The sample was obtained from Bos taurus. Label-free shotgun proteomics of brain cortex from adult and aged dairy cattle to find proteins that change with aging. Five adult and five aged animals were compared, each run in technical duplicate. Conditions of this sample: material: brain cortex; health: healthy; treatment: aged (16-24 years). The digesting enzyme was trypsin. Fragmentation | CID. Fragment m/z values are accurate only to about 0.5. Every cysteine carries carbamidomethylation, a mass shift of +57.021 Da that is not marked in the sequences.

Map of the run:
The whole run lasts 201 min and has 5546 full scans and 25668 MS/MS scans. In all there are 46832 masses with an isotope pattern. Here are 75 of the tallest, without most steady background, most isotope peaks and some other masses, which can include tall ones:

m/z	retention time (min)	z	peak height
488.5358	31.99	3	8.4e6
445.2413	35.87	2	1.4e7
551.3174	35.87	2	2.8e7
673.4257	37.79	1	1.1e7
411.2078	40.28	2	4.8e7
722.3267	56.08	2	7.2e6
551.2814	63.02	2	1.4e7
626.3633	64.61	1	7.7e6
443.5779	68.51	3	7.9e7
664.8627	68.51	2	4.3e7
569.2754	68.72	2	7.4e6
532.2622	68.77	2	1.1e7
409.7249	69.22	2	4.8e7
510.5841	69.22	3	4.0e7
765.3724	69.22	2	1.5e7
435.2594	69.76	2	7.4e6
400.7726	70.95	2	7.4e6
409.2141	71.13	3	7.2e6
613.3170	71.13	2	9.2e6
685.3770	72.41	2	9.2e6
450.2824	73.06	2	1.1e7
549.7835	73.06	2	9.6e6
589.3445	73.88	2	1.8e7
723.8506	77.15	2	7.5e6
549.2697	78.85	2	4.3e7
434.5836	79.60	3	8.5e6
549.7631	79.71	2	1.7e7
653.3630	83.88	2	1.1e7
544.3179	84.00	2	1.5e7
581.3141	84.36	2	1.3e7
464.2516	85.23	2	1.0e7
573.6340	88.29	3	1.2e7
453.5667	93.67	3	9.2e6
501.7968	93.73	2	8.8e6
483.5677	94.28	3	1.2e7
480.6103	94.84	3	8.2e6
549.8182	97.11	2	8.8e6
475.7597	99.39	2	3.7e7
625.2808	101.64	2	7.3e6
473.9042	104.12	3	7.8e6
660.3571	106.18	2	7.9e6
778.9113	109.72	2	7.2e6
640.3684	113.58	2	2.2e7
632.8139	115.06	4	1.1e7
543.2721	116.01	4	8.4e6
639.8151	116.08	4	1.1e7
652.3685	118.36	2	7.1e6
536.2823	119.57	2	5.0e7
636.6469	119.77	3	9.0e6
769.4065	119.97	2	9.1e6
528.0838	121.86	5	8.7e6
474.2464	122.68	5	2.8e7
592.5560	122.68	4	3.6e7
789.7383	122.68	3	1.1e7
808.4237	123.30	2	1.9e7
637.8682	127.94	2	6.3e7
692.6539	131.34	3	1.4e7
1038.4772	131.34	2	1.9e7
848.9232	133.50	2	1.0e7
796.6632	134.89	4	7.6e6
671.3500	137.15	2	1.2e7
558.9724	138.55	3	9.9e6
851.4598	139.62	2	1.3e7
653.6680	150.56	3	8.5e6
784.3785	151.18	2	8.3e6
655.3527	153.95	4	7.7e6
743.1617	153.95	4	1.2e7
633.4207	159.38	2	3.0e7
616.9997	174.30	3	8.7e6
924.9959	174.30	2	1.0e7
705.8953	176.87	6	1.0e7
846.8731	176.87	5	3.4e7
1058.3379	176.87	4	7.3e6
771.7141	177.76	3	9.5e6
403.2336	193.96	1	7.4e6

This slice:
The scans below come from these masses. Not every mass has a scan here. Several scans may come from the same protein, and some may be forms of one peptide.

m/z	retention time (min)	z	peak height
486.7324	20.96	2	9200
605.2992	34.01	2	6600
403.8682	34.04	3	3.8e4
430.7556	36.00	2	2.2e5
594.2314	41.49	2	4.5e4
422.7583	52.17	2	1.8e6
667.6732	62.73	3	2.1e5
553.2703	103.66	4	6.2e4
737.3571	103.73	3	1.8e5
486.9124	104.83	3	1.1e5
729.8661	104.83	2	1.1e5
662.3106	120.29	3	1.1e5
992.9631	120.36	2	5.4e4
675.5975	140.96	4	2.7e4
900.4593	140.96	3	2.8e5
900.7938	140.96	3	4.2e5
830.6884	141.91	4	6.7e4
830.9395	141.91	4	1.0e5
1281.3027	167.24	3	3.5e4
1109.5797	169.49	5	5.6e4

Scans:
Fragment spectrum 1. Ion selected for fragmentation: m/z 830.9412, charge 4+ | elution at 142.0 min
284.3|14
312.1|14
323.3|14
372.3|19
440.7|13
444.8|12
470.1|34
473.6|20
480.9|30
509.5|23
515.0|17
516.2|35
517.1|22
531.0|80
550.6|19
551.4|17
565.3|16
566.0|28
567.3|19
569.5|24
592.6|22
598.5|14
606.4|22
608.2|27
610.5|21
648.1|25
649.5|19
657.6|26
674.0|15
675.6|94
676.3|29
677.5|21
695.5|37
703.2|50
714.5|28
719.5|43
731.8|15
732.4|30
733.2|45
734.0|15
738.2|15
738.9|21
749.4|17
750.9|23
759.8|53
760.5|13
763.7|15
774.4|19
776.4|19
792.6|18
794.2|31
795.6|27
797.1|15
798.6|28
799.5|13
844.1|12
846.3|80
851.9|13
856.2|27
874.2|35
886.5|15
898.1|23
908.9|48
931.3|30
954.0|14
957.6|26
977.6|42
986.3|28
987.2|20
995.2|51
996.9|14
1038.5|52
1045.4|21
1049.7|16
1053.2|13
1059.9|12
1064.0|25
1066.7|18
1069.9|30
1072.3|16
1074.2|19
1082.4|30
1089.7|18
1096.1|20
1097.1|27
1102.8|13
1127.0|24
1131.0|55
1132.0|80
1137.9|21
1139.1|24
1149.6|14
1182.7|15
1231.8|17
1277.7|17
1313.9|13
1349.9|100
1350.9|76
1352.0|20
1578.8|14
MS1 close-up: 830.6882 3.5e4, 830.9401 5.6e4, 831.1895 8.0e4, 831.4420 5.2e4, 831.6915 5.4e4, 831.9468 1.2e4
Interpreted peaks:
480.9 → b10++
566.0 → b12++
598.5 → y4
675.6 → y11++
695.5 → y5 or b7
759.8 → b16++
846.3 → y14++
908.9 → b27+++
995.2 → y17++
1049.7 → y8-NH3 or b30+++
1059.9 → b11
1066.7 → y8
1132.0 → y20++
1137.9 → y9
1231.8 → b13
1313.9 → y24++ or b26++
1349.9 → y11
1350.9 → y11 isotope
Candidates:
1. IPADQGIAGHVATTGQILN[+0.9840]IPDAYAHPLFYR [60%]
2. IPADQGIAGHVATTGQ[+0.9840]ILNIPDAYAHPLFYR [25%]
The doubt is over which residue is modified.

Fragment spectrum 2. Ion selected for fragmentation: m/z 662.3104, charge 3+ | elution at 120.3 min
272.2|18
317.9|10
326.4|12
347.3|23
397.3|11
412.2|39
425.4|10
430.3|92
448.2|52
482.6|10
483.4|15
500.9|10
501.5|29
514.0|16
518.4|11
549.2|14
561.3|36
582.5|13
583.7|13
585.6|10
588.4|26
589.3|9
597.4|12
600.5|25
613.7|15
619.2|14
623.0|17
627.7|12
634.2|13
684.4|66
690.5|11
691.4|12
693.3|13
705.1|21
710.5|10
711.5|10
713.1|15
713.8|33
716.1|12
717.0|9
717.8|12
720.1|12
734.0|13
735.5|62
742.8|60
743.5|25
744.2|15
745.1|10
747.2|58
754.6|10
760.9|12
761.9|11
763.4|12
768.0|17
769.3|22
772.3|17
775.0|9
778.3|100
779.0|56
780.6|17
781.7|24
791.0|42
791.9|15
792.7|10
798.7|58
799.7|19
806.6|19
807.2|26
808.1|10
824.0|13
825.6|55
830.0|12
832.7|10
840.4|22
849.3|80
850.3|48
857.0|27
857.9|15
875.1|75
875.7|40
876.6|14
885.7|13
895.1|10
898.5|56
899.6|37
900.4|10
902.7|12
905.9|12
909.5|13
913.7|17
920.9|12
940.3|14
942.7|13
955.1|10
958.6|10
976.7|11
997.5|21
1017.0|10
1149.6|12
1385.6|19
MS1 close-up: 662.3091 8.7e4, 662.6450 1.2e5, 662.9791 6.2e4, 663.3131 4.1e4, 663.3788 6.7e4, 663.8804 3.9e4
Interpreted peaks:
272.2 → y2
430.3 → y4
501.5 → y5
600.5 → y6
684.4 → b12-H2O++
693.3 → b12++
742.8 → b13++
772.3 → y8
778.3 → b14++
807.2 → b15++
885.7 → y9
905.9 → b17++
940.3 → b8
1385.6 → b12
Candidates:
1. SMVDDTYQCLTAVAGTPR [90%]

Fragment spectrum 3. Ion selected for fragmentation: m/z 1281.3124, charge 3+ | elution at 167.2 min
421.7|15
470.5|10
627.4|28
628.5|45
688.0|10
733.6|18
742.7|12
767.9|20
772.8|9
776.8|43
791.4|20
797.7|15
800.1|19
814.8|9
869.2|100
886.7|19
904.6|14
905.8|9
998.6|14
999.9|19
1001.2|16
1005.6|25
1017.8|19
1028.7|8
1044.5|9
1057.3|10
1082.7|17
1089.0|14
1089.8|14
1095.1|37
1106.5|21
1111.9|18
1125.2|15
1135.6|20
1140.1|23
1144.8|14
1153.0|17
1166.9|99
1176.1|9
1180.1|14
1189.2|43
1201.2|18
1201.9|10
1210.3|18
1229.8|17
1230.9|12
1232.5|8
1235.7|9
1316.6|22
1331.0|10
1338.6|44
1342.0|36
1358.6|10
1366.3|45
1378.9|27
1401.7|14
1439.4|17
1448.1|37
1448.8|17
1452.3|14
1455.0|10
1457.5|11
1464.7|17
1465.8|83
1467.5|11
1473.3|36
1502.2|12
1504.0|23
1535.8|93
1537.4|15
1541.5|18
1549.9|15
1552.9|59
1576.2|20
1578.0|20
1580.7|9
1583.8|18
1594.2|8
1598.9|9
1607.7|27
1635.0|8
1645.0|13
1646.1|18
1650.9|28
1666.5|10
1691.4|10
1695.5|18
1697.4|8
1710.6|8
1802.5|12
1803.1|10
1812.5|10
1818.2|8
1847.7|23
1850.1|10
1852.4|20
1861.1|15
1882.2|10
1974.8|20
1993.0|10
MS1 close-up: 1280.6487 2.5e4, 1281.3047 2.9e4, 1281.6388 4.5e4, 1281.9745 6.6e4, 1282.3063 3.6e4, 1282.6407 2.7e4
Interpreted peaks:
628.5 → y6
733.6 → y14++ or b13++
869.2 → y17++
1089.0 → b20++
1125.2 → y22++
1166.9 → y11
1189.2 → y23++ or b22++
1338.6 → b25++
1439.4 → y28++
1464.7 → b28++
1465.8 → y14 or b13
1504.0 → y29++
1552.9 → y15
1850.1 → y18
1993.0 → b18
Candidates:
1. TLYEEAEEANDLSQQVATLAISPTTPGPTWPGDALR [90%]

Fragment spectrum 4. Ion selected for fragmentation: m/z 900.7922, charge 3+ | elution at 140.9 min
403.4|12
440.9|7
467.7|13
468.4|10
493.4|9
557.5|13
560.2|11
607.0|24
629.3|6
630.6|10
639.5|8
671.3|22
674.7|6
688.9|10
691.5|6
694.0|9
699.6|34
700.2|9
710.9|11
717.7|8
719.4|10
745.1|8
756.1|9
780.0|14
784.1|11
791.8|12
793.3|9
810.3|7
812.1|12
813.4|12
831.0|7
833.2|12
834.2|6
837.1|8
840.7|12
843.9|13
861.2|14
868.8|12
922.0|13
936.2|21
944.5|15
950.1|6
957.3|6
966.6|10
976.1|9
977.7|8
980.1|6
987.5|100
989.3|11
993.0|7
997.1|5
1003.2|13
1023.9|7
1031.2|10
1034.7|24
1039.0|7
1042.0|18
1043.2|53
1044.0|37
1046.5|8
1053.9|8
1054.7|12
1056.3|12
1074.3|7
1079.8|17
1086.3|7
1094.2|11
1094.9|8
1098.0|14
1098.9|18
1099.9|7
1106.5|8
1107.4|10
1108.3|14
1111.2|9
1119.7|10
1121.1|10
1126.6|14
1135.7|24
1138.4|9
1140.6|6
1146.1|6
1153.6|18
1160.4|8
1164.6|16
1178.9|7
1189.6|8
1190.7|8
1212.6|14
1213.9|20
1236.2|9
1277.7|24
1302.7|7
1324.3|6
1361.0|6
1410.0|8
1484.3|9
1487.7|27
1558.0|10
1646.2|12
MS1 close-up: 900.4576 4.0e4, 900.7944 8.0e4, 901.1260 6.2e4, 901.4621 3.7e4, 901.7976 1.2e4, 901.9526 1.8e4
Interpreted peaks:
607.0 → y10++
699.6 → y12++
756.1 → y13++
784.1 → b15-H2O++
791.8 → y14++
793.3 → b15++
936.2 → y16++
987.5 → y8
989.3 → b9
1043.2 → y18++
1107.4 → y19++
1189.6 → b11
1212.6 → y10
1213.9 → b22++
1302.7 → b12
1487.7 → b14
Candidates:
1. EGDALELTCEAIGKPQPVMVTWVR with an M+1 precursor [70%]
2. EGDALELTCEAIGKPQ[+0.9840]PVMVTWVR [10%]
Deamidation and a 13C precursor both add about 1 Da.

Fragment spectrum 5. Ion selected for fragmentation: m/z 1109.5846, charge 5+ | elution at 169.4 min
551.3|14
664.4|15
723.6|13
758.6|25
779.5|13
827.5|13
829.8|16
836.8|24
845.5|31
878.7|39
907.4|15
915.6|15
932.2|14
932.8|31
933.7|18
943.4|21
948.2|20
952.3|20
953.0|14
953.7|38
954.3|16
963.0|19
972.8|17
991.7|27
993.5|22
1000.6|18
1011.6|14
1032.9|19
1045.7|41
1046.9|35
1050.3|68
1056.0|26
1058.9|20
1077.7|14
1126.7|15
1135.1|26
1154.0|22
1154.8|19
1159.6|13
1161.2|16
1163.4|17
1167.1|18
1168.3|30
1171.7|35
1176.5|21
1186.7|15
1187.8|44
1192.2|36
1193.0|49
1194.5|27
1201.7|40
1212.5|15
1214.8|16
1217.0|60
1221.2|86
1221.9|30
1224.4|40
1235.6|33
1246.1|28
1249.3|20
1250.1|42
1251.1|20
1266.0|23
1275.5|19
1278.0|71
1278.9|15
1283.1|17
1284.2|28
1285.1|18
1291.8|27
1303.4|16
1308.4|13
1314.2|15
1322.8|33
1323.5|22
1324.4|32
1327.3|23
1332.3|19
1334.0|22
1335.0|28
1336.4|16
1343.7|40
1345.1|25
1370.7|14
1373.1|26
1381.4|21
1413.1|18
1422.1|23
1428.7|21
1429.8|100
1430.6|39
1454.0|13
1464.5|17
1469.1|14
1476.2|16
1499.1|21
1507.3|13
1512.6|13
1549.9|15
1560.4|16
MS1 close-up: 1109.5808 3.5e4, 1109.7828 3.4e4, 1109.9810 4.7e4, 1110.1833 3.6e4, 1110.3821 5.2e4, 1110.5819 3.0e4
Interpreted peaks: no assignments
Candidates: unassigned

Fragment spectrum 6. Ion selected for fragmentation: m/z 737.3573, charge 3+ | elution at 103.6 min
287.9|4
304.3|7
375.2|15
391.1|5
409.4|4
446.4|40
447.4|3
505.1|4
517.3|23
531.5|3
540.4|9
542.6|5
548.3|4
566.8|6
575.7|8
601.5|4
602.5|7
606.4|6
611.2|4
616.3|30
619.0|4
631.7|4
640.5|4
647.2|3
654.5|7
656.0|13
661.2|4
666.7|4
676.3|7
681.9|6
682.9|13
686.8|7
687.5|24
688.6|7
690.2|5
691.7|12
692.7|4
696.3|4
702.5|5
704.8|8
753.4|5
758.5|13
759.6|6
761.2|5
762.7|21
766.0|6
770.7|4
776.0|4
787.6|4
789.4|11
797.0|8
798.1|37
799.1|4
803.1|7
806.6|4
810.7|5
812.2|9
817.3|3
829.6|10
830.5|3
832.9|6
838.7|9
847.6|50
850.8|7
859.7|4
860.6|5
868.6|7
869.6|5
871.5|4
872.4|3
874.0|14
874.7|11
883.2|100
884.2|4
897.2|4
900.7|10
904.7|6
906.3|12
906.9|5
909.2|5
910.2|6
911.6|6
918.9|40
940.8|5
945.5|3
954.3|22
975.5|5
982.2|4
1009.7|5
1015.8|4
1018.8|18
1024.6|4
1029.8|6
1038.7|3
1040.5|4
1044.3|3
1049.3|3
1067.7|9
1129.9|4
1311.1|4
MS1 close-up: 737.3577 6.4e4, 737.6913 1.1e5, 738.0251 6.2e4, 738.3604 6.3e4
Interpreted peaks:
304.3 → y2
375.2 → y3
446.4 → y4
447.4 → y4 isotope
517.3 → y5
575.7 → y18+++ or b10-H2O++
616.3 → y6
656.0 → b12++
687.5 → y7
688.6 → y7 isotope
691.7 → b13++
758.5 → y8
759.6 → y8 isotope
762.7 → b15++
789.4 → b16-H2O++ or b16-NH3++
798.1 → b16++
829.6 → y9
830.5 → y9 isotope
838.7 → b17-H2O++
847.6 → b17++
874.0 → b18-H2O++
883.2 → b18++
900.7 → y10
906.3 → y19++
918.9 → b19++
954.3 → b20++ or y20++
1018.8 → b21++
1067.7 → b9
Candidates:
1. [+42.0106]-MEPSHKDAETAAAAAAVAAAER [99%]

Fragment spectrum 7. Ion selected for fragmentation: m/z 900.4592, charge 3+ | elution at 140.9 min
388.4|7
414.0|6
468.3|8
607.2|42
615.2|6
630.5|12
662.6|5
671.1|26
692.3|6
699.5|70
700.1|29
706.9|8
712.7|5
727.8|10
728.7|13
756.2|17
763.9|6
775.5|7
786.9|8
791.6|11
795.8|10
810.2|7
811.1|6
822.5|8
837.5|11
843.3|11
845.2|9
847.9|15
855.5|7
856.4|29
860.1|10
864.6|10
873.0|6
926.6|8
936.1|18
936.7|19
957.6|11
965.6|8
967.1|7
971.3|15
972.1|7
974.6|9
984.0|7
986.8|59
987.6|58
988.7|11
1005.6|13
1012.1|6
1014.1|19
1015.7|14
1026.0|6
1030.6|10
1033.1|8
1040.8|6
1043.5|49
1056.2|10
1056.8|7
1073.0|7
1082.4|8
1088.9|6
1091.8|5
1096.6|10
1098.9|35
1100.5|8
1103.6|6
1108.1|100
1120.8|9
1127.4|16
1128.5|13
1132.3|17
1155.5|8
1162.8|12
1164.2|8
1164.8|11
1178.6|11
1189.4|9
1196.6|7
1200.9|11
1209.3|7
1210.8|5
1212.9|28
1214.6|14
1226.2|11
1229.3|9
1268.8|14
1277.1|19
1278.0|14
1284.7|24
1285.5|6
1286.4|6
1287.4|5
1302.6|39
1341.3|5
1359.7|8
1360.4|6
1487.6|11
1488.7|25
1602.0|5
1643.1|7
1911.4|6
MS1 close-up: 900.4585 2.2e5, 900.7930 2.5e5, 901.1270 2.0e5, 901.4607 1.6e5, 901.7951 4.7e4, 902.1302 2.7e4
Interpreted peaks:
468.3 → b5-H2O
607.2 → y10++
615.2 → b6
671.1 → y11++
699.5 → y12++
756.2 → y13++
791.6 → y14++ or y6
856.4 → y15++
936.1 → y16++
971.3 → b9-H2O
986.8 → y17++
1043.5 → y18++
1100.5 → b10-H2O
1120.8 → b21++
1164.2 → y20++
1189.4 → b11
1212.9 → y10
1284.7 → b12-H2O
1285.5 → b12-H2O isotope
1302.6 → b12
1359.7 → b13
1487.6 → b14
Candidates:
1. EGDALELTCEAIGKPQPVMVTWVR [99%]

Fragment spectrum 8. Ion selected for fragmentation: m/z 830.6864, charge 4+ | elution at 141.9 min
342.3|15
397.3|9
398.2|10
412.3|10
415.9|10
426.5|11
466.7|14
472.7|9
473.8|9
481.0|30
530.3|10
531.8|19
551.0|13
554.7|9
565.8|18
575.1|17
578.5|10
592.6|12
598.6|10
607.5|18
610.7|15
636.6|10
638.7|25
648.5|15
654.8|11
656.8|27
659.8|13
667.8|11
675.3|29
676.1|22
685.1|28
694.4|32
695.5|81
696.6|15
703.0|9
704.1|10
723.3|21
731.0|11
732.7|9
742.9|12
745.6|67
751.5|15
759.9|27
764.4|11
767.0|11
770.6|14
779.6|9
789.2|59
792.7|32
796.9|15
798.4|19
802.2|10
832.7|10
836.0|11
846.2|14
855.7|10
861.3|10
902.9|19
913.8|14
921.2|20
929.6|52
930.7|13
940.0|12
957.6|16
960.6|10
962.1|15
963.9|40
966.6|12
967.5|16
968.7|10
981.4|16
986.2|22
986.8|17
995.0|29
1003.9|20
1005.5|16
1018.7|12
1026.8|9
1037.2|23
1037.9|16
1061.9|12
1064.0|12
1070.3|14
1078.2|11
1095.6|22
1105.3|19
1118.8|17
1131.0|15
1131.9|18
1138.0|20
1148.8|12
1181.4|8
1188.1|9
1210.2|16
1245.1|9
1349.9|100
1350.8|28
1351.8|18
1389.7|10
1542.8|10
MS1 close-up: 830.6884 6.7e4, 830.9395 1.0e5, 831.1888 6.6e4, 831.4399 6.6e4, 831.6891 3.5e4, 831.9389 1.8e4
Interpreted peaks:
397.3 → b4
481.0 → b10++
598.6 → y4
695.5 → y5 or b7
789.2 → y13++
832.7 → y6
929.6 → b19++
960.6 → b10
995.0 → y17++ or b29+++
1245.1 → b25++
1349.9 → y11
1350.8 → y11 isotope
1389.7 → b15
Candidates:
1. IPADQGIAGHVATTGQILNIPDAYAHPLFYR [99%]

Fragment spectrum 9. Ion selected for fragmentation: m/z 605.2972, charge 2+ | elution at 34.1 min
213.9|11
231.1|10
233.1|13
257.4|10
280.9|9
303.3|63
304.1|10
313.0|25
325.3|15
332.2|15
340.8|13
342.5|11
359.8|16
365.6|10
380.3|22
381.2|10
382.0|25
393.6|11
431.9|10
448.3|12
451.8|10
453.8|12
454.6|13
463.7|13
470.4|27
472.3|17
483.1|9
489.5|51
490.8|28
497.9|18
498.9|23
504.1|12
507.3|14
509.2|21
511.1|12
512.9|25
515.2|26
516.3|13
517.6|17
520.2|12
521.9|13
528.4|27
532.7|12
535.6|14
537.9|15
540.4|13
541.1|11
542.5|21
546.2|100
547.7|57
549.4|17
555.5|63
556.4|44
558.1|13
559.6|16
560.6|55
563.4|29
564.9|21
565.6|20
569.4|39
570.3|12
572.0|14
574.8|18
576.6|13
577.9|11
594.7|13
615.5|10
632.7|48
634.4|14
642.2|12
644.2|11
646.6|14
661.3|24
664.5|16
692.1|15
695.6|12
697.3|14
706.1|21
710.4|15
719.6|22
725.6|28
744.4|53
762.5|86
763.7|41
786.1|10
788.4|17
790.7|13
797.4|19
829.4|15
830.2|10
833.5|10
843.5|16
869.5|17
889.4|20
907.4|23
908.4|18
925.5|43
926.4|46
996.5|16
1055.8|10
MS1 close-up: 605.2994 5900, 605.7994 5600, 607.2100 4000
Interpreted peaks:
303.3 → y2
448.3 → b5
546.2 → y4
549.4 → b6
661.3 → y5
762.5 → y6
763.7 → y6 isotope
889.4 → b9-H2O
907.4 → b9
925.5 → y7
996.5 → y8
Candidates:
1. GGVAYTDQDRK [99%]

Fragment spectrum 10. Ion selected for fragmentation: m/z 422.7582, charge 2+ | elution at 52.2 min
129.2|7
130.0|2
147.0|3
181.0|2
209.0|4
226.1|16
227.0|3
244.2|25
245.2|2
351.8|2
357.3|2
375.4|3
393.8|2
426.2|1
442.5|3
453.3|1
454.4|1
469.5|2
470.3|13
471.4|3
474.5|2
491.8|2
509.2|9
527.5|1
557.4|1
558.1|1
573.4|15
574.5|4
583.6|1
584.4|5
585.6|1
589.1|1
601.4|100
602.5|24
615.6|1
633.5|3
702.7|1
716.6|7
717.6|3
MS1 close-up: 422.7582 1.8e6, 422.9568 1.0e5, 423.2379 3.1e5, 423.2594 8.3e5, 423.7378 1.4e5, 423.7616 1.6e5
Interpreted peaks:
129.2 → y1-H2O
147.0 → y1
226.1 → y2-H2O
244.2 → y2
573.4 → a6
584.4 → b6-NH3
585.6 → b6-NH3 isotope
601.4 → b6
602.5 → b6 isotope
716.6 → y7
717.6 → y7 isotope
Candidates:
1. KMGGKVPK [95%]

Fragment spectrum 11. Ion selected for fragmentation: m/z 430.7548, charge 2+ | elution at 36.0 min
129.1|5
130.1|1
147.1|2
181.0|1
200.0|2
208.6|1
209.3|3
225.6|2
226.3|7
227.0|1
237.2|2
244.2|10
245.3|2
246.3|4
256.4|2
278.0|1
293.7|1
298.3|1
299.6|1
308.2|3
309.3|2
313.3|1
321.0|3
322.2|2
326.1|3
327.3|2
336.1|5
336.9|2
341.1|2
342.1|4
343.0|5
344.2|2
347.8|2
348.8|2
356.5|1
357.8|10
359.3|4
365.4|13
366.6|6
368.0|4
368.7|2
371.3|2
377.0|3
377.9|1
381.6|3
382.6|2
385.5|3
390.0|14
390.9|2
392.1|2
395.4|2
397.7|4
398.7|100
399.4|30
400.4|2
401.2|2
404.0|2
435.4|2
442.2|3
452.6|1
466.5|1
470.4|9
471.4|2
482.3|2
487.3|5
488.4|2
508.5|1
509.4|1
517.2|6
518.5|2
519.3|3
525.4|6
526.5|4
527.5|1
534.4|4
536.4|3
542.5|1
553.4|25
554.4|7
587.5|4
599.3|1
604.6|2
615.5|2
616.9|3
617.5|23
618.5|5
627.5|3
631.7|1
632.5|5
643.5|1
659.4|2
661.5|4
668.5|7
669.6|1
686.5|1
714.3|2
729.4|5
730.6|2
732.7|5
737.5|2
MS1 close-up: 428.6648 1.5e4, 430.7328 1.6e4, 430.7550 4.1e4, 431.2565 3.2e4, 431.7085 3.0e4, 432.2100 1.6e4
Against scan 10, the neutral mass is about 15.99 Da heavier. Recurring here: that scan's y1 and y2. Shifted by that mass: scan 10's b6 to 617.5.
Interpreted peaks:
129.1 → y1-H2O
147.1 → y1
244.2 → y2
357.8 → b7++
390.0 → b4
390.9 → b4 isotope
617.5 → b6
618.5 → b6 isotope
Candidates:
1. KM[+15.9949]GGKVPK [90%]

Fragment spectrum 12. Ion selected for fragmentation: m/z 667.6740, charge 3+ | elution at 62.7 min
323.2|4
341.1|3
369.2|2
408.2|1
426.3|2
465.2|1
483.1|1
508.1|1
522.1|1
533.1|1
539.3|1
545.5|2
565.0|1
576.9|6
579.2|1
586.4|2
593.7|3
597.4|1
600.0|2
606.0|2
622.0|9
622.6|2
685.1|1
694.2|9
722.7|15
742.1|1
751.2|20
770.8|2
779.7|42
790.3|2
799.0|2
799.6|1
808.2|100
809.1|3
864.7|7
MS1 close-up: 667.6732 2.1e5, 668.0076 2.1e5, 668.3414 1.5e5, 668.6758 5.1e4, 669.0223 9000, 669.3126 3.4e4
Interpreted peaks:
369.2 → b4-H2O
576.9 → y22+++
593.7 → y14++
622.0 → y15++
694.2 → y17++
722.7 → y18++
751.2 → y19++
779.7 → y20++
799.0 → y21-H2O++
808.2 → y21++
864.7 → y22++
Candidates:
1. EGSIGGGGGSGGGGGGGGLKPSITK [90%]

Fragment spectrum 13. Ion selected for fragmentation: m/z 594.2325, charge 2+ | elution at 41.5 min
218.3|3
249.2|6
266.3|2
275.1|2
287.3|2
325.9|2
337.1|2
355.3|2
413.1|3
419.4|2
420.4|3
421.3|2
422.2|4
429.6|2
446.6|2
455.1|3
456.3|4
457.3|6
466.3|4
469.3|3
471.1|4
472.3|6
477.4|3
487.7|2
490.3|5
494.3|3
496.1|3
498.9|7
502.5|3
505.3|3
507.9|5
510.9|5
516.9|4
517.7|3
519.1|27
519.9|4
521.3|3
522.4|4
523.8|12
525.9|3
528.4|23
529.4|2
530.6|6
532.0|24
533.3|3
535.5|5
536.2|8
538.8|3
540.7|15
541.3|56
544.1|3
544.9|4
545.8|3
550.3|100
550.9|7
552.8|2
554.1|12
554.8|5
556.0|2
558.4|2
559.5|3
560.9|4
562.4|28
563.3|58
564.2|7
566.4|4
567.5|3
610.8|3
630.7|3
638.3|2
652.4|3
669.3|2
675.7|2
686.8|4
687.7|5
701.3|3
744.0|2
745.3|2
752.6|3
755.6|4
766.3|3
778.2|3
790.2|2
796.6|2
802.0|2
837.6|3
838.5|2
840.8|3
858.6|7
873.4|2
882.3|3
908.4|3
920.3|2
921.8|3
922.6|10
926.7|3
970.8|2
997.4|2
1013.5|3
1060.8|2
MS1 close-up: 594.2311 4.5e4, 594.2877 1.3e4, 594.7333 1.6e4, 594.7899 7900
Interpreted peaks: no assignments
Candidates: unassigned

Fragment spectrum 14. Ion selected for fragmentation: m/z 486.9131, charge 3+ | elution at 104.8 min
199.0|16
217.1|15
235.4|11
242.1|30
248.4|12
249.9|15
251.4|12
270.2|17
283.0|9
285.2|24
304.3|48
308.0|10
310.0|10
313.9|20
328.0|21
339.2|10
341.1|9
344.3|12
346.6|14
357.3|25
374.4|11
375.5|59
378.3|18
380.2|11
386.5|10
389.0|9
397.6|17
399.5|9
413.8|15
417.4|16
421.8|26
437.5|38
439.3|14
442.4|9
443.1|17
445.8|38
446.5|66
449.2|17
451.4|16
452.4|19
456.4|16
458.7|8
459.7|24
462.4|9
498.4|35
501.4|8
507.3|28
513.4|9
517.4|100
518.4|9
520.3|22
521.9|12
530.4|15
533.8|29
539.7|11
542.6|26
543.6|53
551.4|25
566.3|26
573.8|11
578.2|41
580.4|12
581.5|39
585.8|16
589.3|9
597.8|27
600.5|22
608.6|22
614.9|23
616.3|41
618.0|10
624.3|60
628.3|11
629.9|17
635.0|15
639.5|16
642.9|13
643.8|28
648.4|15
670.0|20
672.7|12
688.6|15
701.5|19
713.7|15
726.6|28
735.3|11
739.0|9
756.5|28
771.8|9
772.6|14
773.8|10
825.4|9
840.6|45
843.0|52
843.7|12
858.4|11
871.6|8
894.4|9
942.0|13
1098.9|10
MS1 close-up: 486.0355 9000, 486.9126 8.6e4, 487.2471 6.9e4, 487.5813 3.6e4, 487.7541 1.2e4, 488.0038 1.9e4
Compared with scan 6, this peptide measures about 751.33 Da lighter. Recurring here: that scan's y2, y3, y4, y5 and y6. Shifted by that mass, divided by the ion's charge: scan 6's b18++ to 507.3 (b12++ here), b21++ to 642.9 (b15++ here).
Interpreted peaks:
304.3 → y2
375.5 → y3
446.5 → y4
498.4 → b12-H2O++
507.3 → b12++
517.4 → y5
518.4 → y5 isotope
521.9 → y12++
578.2 → b14++
616.3 → y6
642.9 → b15++
672.7 → y15++
701.5 → b8
Candidates:
1. DAETAAAAAAVAAAER [99%]

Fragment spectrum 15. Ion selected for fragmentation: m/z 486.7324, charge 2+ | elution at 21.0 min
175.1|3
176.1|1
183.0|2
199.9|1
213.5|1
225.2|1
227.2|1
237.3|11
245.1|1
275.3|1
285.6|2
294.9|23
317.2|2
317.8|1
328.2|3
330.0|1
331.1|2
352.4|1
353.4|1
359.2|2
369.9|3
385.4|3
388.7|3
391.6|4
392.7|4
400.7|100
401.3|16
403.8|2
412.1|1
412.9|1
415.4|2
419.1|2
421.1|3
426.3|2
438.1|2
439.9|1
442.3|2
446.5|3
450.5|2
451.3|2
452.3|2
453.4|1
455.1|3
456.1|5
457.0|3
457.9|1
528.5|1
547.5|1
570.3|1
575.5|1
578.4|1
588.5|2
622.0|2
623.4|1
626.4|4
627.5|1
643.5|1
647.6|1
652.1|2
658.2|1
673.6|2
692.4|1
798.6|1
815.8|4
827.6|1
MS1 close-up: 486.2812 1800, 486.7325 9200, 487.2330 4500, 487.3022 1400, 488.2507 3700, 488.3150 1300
Interpreted peaks:
175.1 → y1
237.3 → y4++
294.9 → y5++
400.7 → y7++
Candidates:
1. GDPDDAARR [80%]
2. QSQGDGQPR [15%]
Different peptides fit this precursor.

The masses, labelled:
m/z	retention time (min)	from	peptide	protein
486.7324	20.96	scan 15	GDPDDAARR (uncertain)	-
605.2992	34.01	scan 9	GGVAYTDQDRK	PDE2A
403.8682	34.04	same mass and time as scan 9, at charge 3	GGVAYTDQDRK	PDE2A
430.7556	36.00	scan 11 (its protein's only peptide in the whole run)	KM[+15.9949]GGKVPK	H1-8 (rests on one peptide)
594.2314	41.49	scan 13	unknown	-
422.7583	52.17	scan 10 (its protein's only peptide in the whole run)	KMGGKVPK	H1-8 (rests on one peptide)
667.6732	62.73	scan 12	EGSIGGGGGSGGGGGGGGLKPSITK	SYNGAP1
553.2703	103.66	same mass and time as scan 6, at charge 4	[+42.0106]-MEPSHKDAETAAAAAAVAAAER	STUM
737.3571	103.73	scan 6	[+42.0106]-MEPSHKDAETAAAAAAVAAAER	STUM
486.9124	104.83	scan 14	DAETAAAAAAVAAAER	STUM
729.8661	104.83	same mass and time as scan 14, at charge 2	DAETAAAAAAVAAAER	STUM
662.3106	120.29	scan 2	SMVDDTYQCLTAVAGTPR	NCDN
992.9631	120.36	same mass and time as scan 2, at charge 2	SMVDDTYQCLTAVAGTPR	NCDN
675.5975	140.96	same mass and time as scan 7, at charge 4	EGDALELTCEAIGKPQPVMVTWVR	CADM1
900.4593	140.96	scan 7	EGDALELTCEAIGKPQPVMVTWVR	CADM1
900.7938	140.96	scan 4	EGDALELTCEAIGKPQPVMVTWVR with an M+1 precursor (uncertain)	CADM1, if the peptide is right
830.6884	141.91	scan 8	IPADQGIAGHVATTGQILNIPDAYAHPLFYR	PDE2A
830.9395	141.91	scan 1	IPADQGIAGHVATTGQILN[+0.9840]IPDAYAHPLFYR (site uncertain)	PDE2A
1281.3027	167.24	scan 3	TLYEEAEEANDLSQQVATLAISPTTPGPTWPGDALR	NCDN
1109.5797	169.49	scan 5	unknown	-

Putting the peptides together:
- Scans 1, 8 and 9: 2 peptides of Phosphodiesterase (PDE2A, A0A3Q1MZ56). These scans cover residues 292-302 and 533-563 of its 1015 residues.
- Scans 2 and 3: 2 peptides of Neurochondrin (NCDN, Q2KJ97). These scans cover residues 150-167 and 427-462 of its 729 residues.
- Scans 6 and 14: 2 peptides of Stum, mechanosensory transduction mediator homolog (STUM, F6S076). These scans cover residues 1-22 of its 206 residues.